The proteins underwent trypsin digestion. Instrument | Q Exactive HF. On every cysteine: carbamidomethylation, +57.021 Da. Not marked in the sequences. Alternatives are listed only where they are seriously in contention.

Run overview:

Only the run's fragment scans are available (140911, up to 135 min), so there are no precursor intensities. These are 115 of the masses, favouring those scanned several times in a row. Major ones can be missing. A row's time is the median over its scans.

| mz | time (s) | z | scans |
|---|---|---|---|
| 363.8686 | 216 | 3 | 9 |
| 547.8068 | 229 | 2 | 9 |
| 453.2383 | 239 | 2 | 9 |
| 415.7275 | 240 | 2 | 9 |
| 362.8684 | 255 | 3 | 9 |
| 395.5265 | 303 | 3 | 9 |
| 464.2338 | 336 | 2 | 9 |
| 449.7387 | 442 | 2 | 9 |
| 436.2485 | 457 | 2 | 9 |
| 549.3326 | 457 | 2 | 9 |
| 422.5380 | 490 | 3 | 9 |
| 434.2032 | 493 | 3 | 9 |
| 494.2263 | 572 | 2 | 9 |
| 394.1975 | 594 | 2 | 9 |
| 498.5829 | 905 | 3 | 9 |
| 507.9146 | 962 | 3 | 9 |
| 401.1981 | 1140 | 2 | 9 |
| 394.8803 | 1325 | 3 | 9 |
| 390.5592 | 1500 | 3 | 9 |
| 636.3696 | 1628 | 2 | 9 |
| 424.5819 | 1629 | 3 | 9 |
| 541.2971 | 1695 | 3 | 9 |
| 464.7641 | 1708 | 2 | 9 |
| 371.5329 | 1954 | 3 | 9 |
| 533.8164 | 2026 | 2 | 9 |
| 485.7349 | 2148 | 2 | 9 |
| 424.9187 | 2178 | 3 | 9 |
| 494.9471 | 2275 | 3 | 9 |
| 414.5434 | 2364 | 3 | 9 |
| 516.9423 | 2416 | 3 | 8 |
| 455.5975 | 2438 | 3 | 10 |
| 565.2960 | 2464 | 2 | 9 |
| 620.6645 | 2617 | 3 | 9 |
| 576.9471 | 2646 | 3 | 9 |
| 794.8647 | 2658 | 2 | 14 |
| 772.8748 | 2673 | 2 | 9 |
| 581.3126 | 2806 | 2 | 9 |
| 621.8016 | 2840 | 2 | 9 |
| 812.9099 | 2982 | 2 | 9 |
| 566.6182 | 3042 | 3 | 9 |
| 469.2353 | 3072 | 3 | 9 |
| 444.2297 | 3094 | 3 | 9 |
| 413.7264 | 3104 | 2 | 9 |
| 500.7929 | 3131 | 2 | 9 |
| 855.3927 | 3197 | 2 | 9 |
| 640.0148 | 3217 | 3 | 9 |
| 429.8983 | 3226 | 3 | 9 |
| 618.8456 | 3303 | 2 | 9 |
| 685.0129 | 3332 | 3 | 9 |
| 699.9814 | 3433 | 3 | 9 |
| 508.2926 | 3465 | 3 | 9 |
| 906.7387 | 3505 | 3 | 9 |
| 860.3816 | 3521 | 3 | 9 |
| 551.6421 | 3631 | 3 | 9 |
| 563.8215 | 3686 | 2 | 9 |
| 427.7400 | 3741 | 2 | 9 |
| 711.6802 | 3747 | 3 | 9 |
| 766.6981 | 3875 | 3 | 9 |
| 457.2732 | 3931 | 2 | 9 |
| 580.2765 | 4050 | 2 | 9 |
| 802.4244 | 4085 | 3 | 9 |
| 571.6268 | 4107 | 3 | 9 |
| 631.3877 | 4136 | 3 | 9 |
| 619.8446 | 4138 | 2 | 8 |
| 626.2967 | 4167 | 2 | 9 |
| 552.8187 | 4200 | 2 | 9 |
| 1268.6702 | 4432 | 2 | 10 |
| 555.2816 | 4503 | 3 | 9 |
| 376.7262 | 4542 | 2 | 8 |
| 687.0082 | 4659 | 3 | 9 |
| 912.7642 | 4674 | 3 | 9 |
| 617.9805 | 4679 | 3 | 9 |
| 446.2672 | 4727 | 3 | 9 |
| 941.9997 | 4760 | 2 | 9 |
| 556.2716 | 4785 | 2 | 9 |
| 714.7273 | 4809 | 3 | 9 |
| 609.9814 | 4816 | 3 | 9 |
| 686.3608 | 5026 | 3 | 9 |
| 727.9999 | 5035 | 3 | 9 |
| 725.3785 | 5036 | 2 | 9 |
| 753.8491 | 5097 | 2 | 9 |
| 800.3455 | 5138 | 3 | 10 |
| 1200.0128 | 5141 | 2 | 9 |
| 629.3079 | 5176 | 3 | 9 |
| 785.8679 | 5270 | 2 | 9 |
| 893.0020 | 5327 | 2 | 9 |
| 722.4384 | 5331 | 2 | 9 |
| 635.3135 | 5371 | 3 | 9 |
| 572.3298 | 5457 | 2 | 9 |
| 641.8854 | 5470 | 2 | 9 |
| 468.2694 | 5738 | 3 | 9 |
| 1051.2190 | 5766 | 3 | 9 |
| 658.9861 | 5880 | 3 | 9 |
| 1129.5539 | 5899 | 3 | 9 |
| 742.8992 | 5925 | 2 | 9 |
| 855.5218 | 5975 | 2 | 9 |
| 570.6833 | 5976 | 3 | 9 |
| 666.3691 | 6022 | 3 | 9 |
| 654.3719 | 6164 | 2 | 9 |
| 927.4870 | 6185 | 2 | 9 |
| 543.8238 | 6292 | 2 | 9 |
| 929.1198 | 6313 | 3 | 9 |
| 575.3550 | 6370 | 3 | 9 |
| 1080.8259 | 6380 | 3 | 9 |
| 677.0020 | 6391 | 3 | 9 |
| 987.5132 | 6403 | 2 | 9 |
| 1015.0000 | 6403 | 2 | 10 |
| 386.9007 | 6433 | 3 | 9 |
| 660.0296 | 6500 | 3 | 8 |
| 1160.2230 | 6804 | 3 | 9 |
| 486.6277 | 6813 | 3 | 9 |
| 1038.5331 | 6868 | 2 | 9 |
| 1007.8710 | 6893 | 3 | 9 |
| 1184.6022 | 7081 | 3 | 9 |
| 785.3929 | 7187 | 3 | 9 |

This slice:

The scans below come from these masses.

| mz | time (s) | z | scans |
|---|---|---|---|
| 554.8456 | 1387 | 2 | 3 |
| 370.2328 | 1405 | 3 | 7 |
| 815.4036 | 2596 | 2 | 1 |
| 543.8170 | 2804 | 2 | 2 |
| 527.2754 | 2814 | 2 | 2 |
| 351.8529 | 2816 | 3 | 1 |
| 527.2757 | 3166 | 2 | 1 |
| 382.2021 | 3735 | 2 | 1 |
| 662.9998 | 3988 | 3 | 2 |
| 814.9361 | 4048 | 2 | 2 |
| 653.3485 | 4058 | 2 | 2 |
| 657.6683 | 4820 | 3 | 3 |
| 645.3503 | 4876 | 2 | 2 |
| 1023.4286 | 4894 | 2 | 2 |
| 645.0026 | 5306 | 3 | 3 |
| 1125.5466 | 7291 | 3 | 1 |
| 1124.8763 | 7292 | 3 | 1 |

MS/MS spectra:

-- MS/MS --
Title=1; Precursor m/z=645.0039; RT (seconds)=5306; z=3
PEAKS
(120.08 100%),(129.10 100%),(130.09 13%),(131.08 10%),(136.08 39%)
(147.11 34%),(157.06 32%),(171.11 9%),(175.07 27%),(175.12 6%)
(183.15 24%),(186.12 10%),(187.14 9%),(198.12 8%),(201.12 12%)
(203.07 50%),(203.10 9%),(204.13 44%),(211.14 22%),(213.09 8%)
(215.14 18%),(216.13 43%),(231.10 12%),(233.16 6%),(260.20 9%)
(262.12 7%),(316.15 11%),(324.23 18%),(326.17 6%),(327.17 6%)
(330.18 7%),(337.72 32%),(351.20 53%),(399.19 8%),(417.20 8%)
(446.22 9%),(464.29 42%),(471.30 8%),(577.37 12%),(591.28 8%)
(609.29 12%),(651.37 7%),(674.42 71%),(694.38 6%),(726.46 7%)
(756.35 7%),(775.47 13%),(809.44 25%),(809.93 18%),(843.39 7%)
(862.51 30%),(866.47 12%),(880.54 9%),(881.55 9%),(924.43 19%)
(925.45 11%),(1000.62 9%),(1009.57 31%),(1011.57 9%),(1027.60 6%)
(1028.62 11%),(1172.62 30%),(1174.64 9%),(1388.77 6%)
What each peak is: none made
Best candidate: unknown

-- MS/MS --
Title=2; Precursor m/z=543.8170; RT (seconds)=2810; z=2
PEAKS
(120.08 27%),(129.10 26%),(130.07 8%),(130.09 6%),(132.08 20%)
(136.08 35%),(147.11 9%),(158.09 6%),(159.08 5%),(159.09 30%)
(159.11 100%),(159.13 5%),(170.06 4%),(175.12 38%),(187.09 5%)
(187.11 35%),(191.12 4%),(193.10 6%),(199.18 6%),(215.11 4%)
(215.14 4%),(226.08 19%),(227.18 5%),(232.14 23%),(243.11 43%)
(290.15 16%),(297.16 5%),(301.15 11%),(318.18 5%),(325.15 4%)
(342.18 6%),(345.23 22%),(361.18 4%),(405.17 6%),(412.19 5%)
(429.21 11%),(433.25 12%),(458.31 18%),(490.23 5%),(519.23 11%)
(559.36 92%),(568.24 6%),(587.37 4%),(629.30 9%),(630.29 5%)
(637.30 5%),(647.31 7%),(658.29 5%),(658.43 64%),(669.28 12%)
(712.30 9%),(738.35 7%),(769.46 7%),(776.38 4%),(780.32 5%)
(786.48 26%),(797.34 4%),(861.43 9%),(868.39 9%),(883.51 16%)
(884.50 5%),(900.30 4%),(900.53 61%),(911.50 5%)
What each peak is: 158.09 y1-17; 159.11 a2; 175.12 y1; 187.11 b2; 199.18 int(LL-28); 215.11 y2-17; 215.14 int(TL); 227.18 int(LL); 232.14 y2; 243.11 int(NQ); 301.15 b3; 342.18 int(VNQ); 345.23 y3; 412.19 b4-17; 429.21 b4; 458.31 y4; 559.36 y5; 658.43 y6; 769.46 y7-17; 786.48 y7; 900.53 y8
Best candidate: SVNQVTLLGR
Reliability: high
Also possible: nothing close

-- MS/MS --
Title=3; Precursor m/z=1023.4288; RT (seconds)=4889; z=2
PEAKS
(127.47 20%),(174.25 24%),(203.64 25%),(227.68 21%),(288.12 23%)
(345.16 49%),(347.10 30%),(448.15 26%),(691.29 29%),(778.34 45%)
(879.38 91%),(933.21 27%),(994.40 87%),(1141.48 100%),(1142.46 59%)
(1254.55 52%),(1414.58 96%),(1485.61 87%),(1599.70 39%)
What each peak is: 288.12 b3; 345.16 int(CLA); 347.10 int(GEC); 448.15 b4; 691.29 y6; 778.34 y7; 879.38 y8; 994.40 y9; 1141.48 y10; 1254.55 y11; 1414.58 y12; 1485.61 y13
Best candidate: TGECLACLFDTSGQNCGR
Reliability: high
Also possible: nothing close

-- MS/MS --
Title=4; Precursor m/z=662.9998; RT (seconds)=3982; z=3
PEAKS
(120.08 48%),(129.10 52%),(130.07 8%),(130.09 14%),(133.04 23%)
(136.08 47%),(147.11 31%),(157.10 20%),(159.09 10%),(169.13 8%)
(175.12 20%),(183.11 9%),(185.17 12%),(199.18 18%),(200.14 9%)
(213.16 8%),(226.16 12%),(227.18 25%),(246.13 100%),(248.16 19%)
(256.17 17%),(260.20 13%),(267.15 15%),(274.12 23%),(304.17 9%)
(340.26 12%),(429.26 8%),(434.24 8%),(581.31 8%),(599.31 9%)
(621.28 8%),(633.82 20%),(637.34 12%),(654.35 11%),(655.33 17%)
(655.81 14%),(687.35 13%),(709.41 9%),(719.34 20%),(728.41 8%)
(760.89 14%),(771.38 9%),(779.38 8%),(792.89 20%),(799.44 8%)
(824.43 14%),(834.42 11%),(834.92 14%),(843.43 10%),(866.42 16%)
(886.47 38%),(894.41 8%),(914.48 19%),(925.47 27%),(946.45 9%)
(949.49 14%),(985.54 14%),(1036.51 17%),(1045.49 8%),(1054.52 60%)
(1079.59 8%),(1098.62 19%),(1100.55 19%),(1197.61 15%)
What each peak is: 120.08 imm F; 129.10 a2; 130.09 y1-17; 147.11 y1; 157.10 b2; 256.17 b3; 260.20 y2; 304.17 int(GVF); 687.35 y13-64^2; 719.34 y13^2; 760.89 y14-64^2; 792.89 y14^2; 834.42 y15-64^2; 834.92 y15-64^2 iso1; 866.42 y15^2; 949.49 y8
Best candidate: VGVFFGGM[Oxidation]NISKDEETLK
Reliability: fairly high
Also possible: nothing close
Probably mixed in: KPWALTFSYGR, 2+, precursor 663.35. Ions: 175.12 y1; 226.16 b2; 843.43 y7; 914.48 y8; 1100.55 y9; 1197.61 y10

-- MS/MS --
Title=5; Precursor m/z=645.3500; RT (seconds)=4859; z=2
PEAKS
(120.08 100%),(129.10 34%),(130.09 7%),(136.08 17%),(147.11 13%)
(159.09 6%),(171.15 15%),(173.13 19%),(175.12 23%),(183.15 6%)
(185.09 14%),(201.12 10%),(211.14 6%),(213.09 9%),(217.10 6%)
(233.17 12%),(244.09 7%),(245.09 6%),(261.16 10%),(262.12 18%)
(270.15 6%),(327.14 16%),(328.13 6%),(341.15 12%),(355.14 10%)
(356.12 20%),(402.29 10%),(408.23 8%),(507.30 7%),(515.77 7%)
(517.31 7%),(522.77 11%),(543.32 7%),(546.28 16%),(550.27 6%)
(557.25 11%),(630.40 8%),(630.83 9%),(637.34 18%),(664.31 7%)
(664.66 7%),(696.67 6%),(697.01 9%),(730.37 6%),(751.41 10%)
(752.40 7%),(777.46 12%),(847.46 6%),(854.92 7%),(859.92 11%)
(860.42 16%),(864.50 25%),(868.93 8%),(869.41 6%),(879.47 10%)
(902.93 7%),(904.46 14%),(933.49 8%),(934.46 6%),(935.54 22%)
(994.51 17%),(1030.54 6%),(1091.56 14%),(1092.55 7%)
What each peak is: 120.08 imm F; 129.10 y1-18; 130.09 y1-17; 147.11 y1; 171.15 a2; 261.16 y3; 262.12 int(FGG); 341.15 int(PDQ); 408.23 y4; 507.30 y5; 546.28 y10^2; 751.41 y7; 879.47 y8; 994.51 y9; 1091.56 y10
Best candidate: VVPDQLMVFGGK
Reliability: high
Also possible: nothing close

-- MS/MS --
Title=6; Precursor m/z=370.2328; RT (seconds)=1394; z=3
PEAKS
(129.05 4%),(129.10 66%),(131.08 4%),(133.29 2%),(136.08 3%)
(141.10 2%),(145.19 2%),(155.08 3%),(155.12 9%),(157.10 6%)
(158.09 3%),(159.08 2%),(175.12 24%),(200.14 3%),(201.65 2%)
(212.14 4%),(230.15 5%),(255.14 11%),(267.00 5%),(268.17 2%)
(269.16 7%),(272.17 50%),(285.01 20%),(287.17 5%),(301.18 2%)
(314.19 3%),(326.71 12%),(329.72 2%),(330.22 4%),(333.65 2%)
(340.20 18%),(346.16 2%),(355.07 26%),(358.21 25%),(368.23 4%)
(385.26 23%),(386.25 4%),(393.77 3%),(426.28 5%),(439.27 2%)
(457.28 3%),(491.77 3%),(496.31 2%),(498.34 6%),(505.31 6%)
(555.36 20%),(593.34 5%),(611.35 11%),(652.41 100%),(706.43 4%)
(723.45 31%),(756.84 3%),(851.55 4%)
What each peak is: 129.10 a2; 131.08 int(GT-28); 155.08 int(PG); 157.10 b2; 158.09 y1-17; 159.08 int(GT); 175.12 y1; 200.14 int(KA); 230.15 a3; 255.14 y2-17; 268.17 int(PGI); 269.16 int(GTK-18); 272.17 y2; 287.17 int(GTK); 301.18 int(TKA); 326.71 y6^2; 358.21 int(GTKA); 368.23 b4-18; 385.26 y3; 426.28 y8^2; 439.27 b5-18; 457.28 b5; 496.31 y10-18^2; 498.34 y4; 505.31 y10^2; 555.36 y5; 593.34 b7-18; 611.35 b7; 652.41 y6; 706.43 b8-18; 723.45 y7; 851.55 y8
Best candidate: VGTKAPGIIPR
Reliability: high
Also possible: nothing close

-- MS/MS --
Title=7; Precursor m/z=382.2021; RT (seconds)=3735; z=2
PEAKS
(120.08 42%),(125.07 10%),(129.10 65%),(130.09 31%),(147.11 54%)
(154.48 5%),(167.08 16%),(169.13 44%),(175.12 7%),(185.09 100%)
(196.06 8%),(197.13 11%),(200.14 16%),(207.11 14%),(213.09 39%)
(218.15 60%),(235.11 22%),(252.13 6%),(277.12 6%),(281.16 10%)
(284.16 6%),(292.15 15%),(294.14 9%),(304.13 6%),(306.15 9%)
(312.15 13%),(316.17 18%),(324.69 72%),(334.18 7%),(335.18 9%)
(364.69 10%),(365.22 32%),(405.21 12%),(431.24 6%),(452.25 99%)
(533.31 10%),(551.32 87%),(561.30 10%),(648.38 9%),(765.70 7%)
What each peak is: 120.08 imm F; 129.10 y1-18; 130.09 y1-17; 147.11 y1; 169.13 int(PV-28); 185.09 a2; 197.13 int(PV); 200.14 y2-18; 207.11 int(SF-28); 213.09 b2; 218.15 y2; 235.11 int(SF); 284.16 a3; 294.14 b3-18; 306.15 int(SFA); 312.15 b3; 324.69 y6^2; 405.21 int(VSFA); 452.25 y4; 533.31 y5-18; 551.32 y5; 648.38 y6
Best candidate: DPVSFAK
Reliability: high
Also possible: nothing close

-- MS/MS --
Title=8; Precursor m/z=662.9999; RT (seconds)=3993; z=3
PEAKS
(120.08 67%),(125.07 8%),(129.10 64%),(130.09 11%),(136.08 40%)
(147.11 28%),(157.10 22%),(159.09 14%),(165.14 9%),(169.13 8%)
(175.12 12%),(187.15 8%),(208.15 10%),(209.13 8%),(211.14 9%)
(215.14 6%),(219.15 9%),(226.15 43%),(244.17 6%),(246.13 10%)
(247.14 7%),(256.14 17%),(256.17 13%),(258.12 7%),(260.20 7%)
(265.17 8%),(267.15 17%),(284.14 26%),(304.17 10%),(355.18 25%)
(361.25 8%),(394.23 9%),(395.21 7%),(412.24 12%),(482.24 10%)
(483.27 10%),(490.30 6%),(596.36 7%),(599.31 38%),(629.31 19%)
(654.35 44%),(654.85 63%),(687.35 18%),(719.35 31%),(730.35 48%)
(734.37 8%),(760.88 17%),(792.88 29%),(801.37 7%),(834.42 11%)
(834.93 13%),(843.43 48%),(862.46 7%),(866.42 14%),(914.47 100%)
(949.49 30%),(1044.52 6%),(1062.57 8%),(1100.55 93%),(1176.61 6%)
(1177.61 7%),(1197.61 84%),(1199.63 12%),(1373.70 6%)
The same precursor as scan 4 and at about the same time. Shared peaks include scan 4's b2, b3, y1, y2, y8, y13^2, y14^2 and y15^2.
What each peak is: 120.08 imm F; 129.10 a2; 130.09 y1-17; 147.11 y1; 157.10 b2; 256.17 b3; 260.20 y2; 304.17 int(GVF); 361.25 y3; 490.30 y4; 687.35 y13-64^2; 719.35 y13^2; 734.37 y6; 760.88 y14-64^2; 792.88 y14^2; 834.42 y15-64^2; 834.93 y15-64^2 iso1; 862.46 y7; 866.42 y15^2; 949.49 y8; 1062.57 y9; 1176.61 y10; 1177.61 y10 iso1; 1373.70 y13-64
Best candidate: VGVFFGGM[Oxidation]NISKDEETLK
Reliability: high
Also possible: nothing close
Probably mixed in: KPWALTFSYGR, 2+, precursor 663.35. Ions: 175.12 y1; 226.15 b2; 412.24 b3; 482.24 y4; 483.27 b4; 596.36 b5; 629.31 y5; 730.35 y6; 843.43 y7; 914.47 y8; 1100.55 y9; 1197.61 y10

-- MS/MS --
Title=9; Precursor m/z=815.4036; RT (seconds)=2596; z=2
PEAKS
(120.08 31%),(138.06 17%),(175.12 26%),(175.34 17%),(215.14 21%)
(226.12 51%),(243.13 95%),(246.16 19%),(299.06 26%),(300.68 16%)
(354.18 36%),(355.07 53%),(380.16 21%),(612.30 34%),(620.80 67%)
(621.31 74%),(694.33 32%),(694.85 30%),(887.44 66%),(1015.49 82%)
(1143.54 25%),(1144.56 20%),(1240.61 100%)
What each peak is: 120.08 imm F; 175.12 y1; 215.14 a2; 226.12 int(PQ); 243.13 b2; 246.16 y2; 354.18 int(PQQ); 612.30 y11-17^2; 620.80 y11^2; 621.31 y11^2 iso1; 694.33 y12^2; 887.44 y8; 1015.49 y9; 1143.54 y10; 1240.61 y11
Best candidate: IEFPQQANNNEVAR
Reliability: high
Also possible: nothing close

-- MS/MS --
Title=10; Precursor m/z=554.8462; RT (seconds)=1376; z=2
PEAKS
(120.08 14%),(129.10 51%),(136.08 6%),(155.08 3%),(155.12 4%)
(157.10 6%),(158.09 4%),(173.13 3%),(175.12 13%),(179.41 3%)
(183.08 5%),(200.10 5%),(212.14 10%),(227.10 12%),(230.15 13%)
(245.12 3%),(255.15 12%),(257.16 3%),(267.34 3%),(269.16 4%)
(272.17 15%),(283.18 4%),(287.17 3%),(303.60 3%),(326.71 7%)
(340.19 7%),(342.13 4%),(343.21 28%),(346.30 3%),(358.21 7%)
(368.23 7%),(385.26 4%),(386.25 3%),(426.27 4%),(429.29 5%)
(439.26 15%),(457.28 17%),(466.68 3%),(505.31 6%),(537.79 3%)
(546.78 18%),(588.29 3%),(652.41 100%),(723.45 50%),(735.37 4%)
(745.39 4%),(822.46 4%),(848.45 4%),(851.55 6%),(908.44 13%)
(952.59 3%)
Same neutral mass as scan 6, in a different charge state and at about the same time. Recurring here: scan 6's y2, y3, y6, y6^2, y7, y8, y8^2 and y10^2.
What each peak is: 129.10 a2; 155.08 int(PG); 157.10 b2; 158.09 y1-17; 175.12 y1; 230.15 a3; 255.15 y2-17; 269.16 int(GTK-18); 272.17 y2; 287.17 int(GTK); 326.71 y6^2; 358.21 int(GTKA); 368.23 b4-18; 385.26 y3; 386.25 b4; 426.27 y8^2; 429.29 a5; 439.26 b5-18; 457.28 b5; 505.31 y10^2; 652.41 y6; 723.45 y7; 851.55 y8; 952.59 y9
Best candidate: VGTKAPGIIPR
Reliability: high
Also possible: nothing close

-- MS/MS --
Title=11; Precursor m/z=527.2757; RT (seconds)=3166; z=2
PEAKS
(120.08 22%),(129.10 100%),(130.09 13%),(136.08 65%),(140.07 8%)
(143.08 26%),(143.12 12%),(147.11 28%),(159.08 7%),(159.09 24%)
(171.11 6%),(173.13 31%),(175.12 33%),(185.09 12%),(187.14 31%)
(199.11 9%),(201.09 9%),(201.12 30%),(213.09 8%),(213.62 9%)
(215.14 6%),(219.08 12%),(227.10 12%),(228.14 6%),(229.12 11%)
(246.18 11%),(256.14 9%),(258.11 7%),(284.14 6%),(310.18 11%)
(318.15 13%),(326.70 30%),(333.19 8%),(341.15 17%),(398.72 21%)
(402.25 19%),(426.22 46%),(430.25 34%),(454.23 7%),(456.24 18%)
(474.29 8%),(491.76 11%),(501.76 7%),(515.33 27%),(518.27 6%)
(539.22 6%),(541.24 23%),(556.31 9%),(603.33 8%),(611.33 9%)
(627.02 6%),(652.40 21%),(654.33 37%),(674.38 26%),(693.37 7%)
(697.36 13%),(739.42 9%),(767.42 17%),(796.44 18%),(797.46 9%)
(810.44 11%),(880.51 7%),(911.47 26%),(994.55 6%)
What each peak is: 143.08 b2; 175.12 y1; 258.11 b3; 326.70 y5^2; 398.72 y7^2; 402.25 y3; 456.24 y8^2; 491.76 y9^2; 515.33 y4; 518.27 p-18^2; 539.22 b6; 739.42 y6; 796.44 y7; 911.47 y8
Best candidate: AADGSHINIR
Reliability: high
Also possible: nothing close

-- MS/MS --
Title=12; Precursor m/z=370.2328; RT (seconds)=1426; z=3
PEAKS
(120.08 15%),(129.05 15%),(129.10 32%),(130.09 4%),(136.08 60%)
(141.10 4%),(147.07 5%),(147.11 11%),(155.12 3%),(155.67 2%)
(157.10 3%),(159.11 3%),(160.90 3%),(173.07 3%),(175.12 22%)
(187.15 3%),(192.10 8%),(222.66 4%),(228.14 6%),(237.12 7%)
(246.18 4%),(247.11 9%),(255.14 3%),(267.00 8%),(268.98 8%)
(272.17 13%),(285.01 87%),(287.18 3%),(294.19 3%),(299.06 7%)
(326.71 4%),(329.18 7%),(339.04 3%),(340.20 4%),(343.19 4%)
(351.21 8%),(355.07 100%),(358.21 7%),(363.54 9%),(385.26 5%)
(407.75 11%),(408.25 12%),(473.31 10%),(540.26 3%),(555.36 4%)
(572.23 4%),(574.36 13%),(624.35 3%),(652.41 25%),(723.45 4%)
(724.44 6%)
Same precursor as scan 6. Recurring here: scan 6's b2, y1, y2, y3, y5, y6, y6^2 and y7.
What each peak is: 129.10 a2; 157.10 b2; 175.12 y1; 255.14 y2-17; 272.17 y2; 326.71 y6^2; 358.21 int(GTKA); 385.26 y3; 555.36 y5; 652.41 y6; 723.45 y7; 724.44 b8
Best candidate: VGTKAPGIIPR
Reliability: high
Also possible: nothing close

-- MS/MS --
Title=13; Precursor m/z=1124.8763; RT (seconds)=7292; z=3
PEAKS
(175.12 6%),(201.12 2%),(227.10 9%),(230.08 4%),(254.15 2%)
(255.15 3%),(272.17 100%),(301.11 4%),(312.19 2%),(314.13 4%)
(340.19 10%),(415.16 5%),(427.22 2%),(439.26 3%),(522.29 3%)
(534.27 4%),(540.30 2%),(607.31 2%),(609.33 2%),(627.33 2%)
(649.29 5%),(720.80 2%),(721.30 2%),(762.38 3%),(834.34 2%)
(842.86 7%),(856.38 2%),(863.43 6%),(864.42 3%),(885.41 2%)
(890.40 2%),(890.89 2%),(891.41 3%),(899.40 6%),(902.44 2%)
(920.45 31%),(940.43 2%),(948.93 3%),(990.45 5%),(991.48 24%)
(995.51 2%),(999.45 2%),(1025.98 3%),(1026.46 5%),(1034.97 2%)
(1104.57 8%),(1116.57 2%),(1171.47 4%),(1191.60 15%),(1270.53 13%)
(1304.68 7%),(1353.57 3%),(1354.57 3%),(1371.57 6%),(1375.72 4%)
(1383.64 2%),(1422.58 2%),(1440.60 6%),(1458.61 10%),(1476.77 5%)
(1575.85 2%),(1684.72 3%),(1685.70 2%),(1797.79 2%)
What each peak is: 175.12 y1; 201.12 int(VT); 227.10 int(PE); 230.08 b2; 255.15 y2-17; 272.17 y2; 301.11 b3; 314.13 int(SPE); 340.19 int(PEI); 415.16 b4; 427.22 int(SPEI); 439.26 int(PEIV); 534.27 y4; 540.30 int(PEIVT); 649.29 y5; 720.80 b13-18^2; 721.30 b13-18^2 iso1; 762.38 y6; 834.34 b15-17^2; 842.86 b15^2; 863.43 y7; 890.40 b16-18^2; 890.89 b16-18^2 iso1; 899.40 b16^2; 902.44 y8-18; 920.45 y8; 948.93 b17^2; 990.45 b18-18^2; 991.48 y9; 999.45 b18^2; 1025.98 b19-18^2; 1026.46 b19-17^2; 1034.97 b19^2; 1104.57 y10; 1171.47 b10; 1191.60 y11; 1270.53 b11; 1304.68 y12; 1353.57 b12-18; 1354.57 b12-18 iso1; 1371.57 b12; 1375.72 y13; 1440.60 b13-18; 1458.61 b13; 1476.77 y14; 1575.85 y15; 1684.72 b15; 1797.79 b16
Best candidate: NDANPNTHCFVTSPEIVTALSLAGTLDFDPR
Reliability: high
Also possible: nothing close

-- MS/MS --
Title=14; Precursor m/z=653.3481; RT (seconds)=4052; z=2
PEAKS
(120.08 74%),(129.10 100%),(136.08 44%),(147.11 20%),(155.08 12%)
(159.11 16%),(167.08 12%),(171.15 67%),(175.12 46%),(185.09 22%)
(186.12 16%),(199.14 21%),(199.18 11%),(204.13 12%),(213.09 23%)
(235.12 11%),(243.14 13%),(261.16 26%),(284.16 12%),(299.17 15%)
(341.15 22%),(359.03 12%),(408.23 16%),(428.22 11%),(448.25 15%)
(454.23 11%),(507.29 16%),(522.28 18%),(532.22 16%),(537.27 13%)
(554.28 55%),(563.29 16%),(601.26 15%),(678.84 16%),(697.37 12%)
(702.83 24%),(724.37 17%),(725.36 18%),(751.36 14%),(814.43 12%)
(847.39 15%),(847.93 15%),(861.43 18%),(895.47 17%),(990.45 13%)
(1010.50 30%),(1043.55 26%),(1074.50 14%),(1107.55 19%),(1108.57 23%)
Compared with scan 5, the neutral mass is about 16.00 Da heavier. The peaks in common include scan 5's y1, y3, y4 and y5. Moved by the same mass, divided by the ion's charge: scan 5's y8 to 895.47, y9 to 1010.50, y10 to 1107.55, y10^2 to 554.28.
What each peak is: 120.08 imm F; 129.10 y1-18; 147.11 y1; 171.15 a2; 186.12 y2-18; 199.14 b2; 204.13 y2; 261.16 y3; 341.15 int(PDQ); 408.23 y4; 454.23 int(PDQL); 507.29 y5; 522.28 y10-64^2; 554.28 y10^2; 601.26 int(PDQLM[Oxidation]); 895.47 y8; 1010.50 y9; 1043.55 y10-64; 1107.55 y10
Best candidate: VVPDQLM[Oxidation]VFGGK
Reliability: high
Also possible: nothing close

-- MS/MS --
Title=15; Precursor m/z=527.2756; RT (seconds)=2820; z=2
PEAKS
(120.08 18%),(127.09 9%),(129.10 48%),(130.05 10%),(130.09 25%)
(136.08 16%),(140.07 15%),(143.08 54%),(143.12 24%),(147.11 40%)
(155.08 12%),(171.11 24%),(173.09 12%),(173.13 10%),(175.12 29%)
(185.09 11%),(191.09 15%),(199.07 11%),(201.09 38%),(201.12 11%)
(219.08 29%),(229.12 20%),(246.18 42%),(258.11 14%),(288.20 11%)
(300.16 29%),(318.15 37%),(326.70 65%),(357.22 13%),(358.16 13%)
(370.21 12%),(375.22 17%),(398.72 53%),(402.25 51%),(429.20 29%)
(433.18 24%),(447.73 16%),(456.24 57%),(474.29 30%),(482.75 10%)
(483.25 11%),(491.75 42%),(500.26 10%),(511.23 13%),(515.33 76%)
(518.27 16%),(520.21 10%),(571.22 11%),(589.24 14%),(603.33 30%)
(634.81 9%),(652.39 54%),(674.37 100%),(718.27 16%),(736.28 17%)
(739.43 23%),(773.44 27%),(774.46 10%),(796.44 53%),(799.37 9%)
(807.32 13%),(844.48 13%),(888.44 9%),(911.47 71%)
Same precursor as scan 11, but 6 min earlier. The peaks in common include that scan's y4, y5^2, y6, y7, y7^2, y8, y8^2 and y9^2.
What each peak is: 143.08 b2; 175.12 y1; 258.11 b3; 288.20 y2; 326.70 y5^2; 370.21 y6^2; 398.72 y7^2; 402.25 y3; 456.24 y8^2; 482.75 y9-18^2; 483.25 y9-18^2 iso1; 491.75 y9^2; 515.33 y4; 518.27 p-18^2; 652.39 y5; 739.43 y6; 796.44 y7; 911.47 y8
Best candidate: AADGSHINIR
Reliability: high
Also possible: nothing close

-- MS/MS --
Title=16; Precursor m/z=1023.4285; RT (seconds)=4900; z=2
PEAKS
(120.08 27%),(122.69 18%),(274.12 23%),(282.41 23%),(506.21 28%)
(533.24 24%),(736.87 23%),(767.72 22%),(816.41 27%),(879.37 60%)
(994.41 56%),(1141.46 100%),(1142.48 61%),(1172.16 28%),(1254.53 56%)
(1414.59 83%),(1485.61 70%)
The same precursor as scan 3 and at about the same time. The peaks in common include scan 3's y8, y9, y10, y11, y12 and y13.
What each peak is: 120.08 imm F; 274.12 int(CL); 506.21 y4; 879.37 y8; 994.41 y9; 1141.46 y10; 1254.53 y11; 1414.59 y12; 1485.61 y13
Best candidate: TGECLACLFDTSGQNCGR
Reliability: fairly high
Also possible: nothing close

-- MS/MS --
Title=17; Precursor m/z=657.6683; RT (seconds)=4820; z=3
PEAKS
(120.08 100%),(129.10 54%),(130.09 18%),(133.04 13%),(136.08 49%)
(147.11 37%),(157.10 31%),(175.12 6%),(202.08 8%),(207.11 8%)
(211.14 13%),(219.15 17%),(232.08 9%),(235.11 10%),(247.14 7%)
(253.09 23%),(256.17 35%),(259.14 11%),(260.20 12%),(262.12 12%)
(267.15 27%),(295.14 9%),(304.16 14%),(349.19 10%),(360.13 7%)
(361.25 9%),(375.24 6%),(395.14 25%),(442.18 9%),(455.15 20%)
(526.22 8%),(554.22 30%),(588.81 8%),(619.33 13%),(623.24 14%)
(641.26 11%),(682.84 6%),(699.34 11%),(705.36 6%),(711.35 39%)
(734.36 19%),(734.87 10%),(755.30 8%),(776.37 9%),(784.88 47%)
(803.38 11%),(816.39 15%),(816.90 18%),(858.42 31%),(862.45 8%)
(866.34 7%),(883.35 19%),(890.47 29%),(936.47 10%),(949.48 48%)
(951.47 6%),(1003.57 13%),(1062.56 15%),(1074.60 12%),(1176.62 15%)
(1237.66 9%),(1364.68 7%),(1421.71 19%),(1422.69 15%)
Compared with scan 4, the neutral mass is about 15.99 Da lighter. Shared peaks include that scan's b2, b3, y1, y2 and y8. Shifted by that mass, divided by the ion's charge: that scan's y13^2 to 711.35, y14^2 to 784.88, y15^2 to 858.42.
What each peak is: 120.08 imm F; 129.10 a2; 130.09 y1-17; 147.11 y1; 157.10 b2; 219.15 int(VF-28); 247.14 int(VF); 256.17 b3; 260.20 y2; 262.12 int(FGG); 267.15 int(FF-28); 295.14 int(FF); 304.16 int(GVF); 360.13 int(GGMN); 361.25 y3; 588.81 y10^2; 619.33 y5; 682.84 y12^2; 711.35 y13^2; 734.36 y6; 776.37 y14-17^2; 784.88 y14^2; 858.42 y15^2; 862.45 y7; 936.47 y17^2; 949.48 y8; 1062.56 y9; 1176.62 y10; 1237.66 b12; 1364.68 y12; 1421.71 y13
Best candidate: VGVFFGGMNISKDEETLK
Reliability: high
Also possible: nothing close

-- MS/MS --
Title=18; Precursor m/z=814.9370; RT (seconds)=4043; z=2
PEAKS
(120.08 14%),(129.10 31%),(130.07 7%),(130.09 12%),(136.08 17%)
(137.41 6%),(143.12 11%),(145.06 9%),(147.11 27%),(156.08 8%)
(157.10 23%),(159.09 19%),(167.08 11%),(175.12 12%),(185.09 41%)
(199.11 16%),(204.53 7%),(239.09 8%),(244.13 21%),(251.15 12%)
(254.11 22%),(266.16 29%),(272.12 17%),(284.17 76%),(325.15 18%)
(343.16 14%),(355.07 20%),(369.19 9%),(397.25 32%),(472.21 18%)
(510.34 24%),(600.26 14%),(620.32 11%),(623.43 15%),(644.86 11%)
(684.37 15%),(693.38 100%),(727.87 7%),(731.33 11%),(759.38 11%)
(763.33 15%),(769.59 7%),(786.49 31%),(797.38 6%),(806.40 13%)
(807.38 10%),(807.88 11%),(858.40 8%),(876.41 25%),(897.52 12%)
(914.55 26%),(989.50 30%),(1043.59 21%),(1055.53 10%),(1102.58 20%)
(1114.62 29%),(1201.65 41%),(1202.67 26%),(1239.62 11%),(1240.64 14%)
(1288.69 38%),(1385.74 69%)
What each peak is: 129.10 y1-18; 130.09 y1-17; 136.08 imm Y; 145.06 b2; 147.11 y1; 157.10 int(GV); 167.08 int(PS-18); 185.09 int(PS); 244.13 b3; 251.15 int(IH); 254.11 int(PSS-18); 266.16 y2-18; 272.12 int(PSS); 284.17 y2; 343.16 int(PSSA); 397.25 y3; 472.21 int(PSSAE); 510.34 y4; 600.26 int(PSSAEQ); 623.43 y5; 644.86 y11^2; 684.37 y12-18^2; 693.38 y12^2; 786.49 y6; 897.52 y7-17; 914.55 y7; 1043.59 y8; 1114.62 y9; 1201.65 y10; 1288.69 y11; 1385.74 y12
Best candidate: SGVPSSAEQYLIIHK
Reliability: high
Also possible: nothing close

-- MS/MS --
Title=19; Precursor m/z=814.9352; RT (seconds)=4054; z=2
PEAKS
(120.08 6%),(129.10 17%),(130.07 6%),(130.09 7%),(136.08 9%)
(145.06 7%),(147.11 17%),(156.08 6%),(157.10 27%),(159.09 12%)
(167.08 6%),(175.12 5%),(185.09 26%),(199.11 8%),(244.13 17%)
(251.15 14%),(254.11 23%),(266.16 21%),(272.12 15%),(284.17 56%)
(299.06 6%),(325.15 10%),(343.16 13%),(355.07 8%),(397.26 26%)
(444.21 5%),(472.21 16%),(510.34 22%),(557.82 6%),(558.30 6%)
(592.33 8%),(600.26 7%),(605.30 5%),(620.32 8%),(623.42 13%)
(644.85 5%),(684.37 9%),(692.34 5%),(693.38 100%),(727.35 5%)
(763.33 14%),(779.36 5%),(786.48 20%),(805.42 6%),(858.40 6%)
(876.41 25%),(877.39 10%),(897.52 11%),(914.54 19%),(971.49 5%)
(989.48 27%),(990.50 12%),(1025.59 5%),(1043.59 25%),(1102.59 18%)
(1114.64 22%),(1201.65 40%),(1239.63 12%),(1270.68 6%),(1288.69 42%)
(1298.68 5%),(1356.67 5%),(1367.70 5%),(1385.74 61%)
Same precursor as scan 18 and at about the same time. Recurring here: scan 18's y7, y8, y9, y10, y11, y11^2, y12 and y12^2.
What each peak is: 129.10 y1-18; 130.09 y1-17; 136.08 imm Y; 145.06 b2; 147.11 y1; 157.10 int(GV); 167.08 int(PS-18); 185.09 int(PS); 244.13 b3; 251.15 int(IH); 254.11 int(PSS-18); 266.16 y2-18; 272.12 int(PSS); 284.17 y2; 343.16 int(PSSA); 397.26 y3; 472.21 int(PSSAE); 510.34 y4; 557.82 y9^2; 592.33 y10-18^2; 600.26 int(PSSAEQ); 623.42 y5; 644.85 y11^2; 684.37 y12-18^2; 693.38 y12^2; 786.48 y6; 897.52 y7-17; 914.54 y7; 1025.59 y8-18; 1043.59 y8; 1114.64 y9; 1201.65 y10; 1270.68 y11-18; 1288.69 y11; 1385.74 y12
Best candidate: SGVPSSAEQYLIIHK
Reliability: high
Also possible: nothing close

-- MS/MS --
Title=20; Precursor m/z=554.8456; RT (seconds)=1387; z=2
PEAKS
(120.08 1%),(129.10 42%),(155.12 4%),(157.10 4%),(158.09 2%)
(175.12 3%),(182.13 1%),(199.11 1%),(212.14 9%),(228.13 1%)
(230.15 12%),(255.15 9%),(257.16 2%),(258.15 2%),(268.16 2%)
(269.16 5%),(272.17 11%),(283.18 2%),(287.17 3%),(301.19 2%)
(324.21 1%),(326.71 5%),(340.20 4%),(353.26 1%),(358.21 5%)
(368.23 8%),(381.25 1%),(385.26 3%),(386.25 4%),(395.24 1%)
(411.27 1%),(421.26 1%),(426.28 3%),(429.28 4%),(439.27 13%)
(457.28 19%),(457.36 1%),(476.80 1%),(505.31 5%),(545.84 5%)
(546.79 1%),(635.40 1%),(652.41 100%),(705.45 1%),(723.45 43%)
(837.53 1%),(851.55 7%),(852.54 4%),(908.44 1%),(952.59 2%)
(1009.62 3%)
The same neutral mass as scan 6, in a different charge state and at about the same time. Shared peaks include scan 6's y2, y3, y6, y6^2, y7, y8, y8^2 and y10^2.
What each peak is: 129.10 a2; 157.10 b2; 158.09 y1-17; 175.12 y1; 230.15 a3; 255.15 y2-17; 258.15 b3; 268.16 int(PGI); 269.16 int(GTK-18); 272.17 y2; 283.18 int(TKA-18); 287.17 int(GTK); 301.19 int(TKA); 326.71 y6^2; 358.21 int(GTKA); 368.23 b4-18; 381.25 int(PGII); 385.26 y3; 386.25 b4; 426.28 y8^2; 429.28 a5; 439.27 b5-18; 457.28 b5; 476.80 y9^2; 505.31 y10^2; 545.84 p-18^2; 652.41 y6; 723.45 y7; 837.53 b9; 851.55 y8; 952.59 y9; 1009.62 y10
Best candidate: VGTKAPGIIPR
Reliability: high
Also possible: nothing close

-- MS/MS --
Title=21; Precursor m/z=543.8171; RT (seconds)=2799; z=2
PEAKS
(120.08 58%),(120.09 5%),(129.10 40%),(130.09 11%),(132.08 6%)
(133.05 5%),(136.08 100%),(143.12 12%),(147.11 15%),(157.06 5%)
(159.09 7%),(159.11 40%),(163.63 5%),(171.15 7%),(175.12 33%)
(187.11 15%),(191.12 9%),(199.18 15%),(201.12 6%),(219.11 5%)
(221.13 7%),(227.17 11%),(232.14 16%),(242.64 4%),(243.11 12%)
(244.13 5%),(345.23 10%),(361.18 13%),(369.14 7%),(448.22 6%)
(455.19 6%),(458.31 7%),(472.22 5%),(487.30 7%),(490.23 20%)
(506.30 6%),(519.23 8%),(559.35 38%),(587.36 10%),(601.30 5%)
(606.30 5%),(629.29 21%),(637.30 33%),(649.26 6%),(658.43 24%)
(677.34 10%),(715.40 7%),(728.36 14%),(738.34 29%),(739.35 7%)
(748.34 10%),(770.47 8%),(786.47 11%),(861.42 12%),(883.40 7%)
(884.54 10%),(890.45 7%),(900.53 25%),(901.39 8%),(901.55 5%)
Same precursor as scan 2 and at about the same time. The peaks in common include scan 2's y1, y2, y3, y4, y5, y6, y7 and y8.
What each peak is: 159.11 a2; 175.12 y1; 187.11 b2; 232.14 y2; 345.23 y3; 458.31 y4; 559.35 y5; 658.43 y6; 786.47 y7; 900.53 y8
Best candidate: SVNQVTLLGR
Reliability: high
Also possible: nothing close

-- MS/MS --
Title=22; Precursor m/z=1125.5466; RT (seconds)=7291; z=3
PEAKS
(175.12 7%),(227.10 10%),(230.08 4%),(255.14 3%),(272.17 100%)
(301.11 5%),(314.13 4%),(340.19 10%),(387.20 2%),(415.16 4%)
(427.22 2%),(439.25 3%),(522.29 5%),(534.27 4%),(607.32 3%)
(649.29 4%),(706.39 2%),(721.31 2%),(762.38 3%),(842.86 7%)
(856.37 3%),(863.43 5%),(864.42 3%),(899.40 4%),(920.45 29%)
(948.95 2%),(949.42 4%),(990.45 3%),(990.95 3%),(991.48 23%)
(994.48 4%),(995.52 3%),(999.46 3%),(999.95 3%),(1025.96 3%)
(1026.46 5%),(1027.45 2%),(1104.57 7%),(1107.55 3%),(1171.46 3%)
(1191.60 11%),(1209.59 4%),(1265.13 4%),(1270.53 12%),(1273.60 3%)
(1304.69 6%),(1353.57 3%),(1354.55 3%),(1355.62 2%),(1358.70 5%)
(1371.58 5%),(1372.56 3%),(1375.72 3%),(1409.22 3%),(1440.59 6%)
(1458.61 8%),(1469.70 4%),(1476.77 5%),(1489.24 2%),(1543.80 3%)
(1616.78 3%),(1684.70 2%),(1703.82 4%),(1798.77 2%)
What each peak is: 175.12 y1; 227.10 int(PE); 230.08 b2; 255.14 y2-17; 272.17 y2; 301.11 b3; 314.13 int(SPE); 340.19 int(PEI); 387.20 y3; 415.16 b4; 427.22 int(SPEI); 439.25 int(PEIV); 534.27 y4; 649.29 y5; 762.38 y6; 842.86 b15^2; 863.43 y7; 899.40 b16^2; 920.45 y8; 990.45 b18-18^2; 990.95 b18-17^2; 991.48 y9; 999.46 b18^2; 1025.96 b19-18^2; 1026.46 b19-17^2; 1104.57 y10; 1171.46 b10; 1191.60 y11; 1270.53 b11; 1304.69 y12; 1353.57 b12-18; 1354.55 b12-17; 1358.70 y13-17; 1371.58 b12; 1375.72 y13; 1440.59 b13-18; 1458.61 b13; 1476.77 y14; 1684.70 b15
Best candidate: NDANPNTHCFVTSPEIVTALSLAGTLDFDPR with an M+2 precursor
Reliability: high
Also possible: nothing close

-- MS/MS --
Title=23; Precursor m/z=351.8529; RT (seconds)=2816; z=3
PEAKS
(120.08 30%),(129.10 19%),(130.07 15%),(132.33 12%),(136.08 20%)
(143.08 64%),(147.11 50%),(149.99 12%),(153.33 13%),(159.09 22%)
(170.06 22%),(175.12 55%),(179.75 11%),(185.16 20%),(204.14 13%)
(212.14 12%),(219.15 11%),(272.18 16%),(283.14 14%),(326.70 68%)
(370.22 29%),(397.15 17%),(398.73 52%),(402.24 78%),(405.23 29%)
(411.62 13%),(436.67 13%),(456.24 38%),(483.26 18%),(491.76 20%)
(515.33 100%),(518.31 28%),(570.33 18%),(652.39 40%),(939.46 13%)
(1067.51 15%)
Same neutral mass as scan 11, in a different charge state, but 6 min earlier. Shared peaks include that scan's b2, y1, y3, y4, y5^2, y7^2, y8^2 and y9^2.
What each peak is: 143.08 b2; 175.12 y1; 326.70 y5^2; 370.22 y6^2; 397.15 int(DGSH); 398.73 y7^2; 402.24 y3; 456.24 y8^2; 491.76 y9^2; 515.33 y4; 652.39 y5
Best candidate: AADGSHINIR
Reliability: high
Also possible: nothing close

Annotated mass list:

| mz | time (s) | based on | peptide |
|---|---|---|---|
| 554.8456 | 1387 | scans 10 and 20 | VGTKAPGIIPR |
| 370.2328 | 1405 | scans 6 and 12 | VGTKAPGIIPR |
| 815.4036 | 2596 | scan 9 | IEFPQQANNNEVAR |
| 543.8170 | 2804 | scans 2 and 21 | SVNQVTLLGR |
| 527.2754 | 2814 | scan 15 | AADGSHINIR |
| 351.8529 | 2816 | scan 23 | AADGSHINIR |
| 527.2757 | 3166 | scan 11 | AADGSHINIR |
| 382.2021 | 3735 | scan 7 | DPVSFAK |
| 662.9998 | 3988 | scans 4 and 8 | VGVFFGGM[Oxidation]NISKDEETLK |
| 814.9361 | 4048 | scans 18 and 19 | SGVPSSAEQYLIIHK |
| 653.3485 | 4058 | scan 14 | VVPDQLM[Oxidation]VFGGK |
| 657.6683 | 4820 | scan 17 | VGVFFGGMNISKDEETLK |
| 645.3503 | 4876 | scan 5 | VVPDQLMVFGGK |
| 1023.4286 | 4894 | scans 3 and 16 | TGECLACLFDTSGQNCGR |
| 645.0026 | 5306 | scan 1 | unlabelled |
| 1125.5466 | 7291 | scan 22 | NDANPNTHCFVTSPEIVTALSLAGTLDFDPR with an M+2 precursor |
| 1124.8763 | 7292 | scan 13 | NDANPNTHCFVTSPEIVTALSLAGTLDFDPR |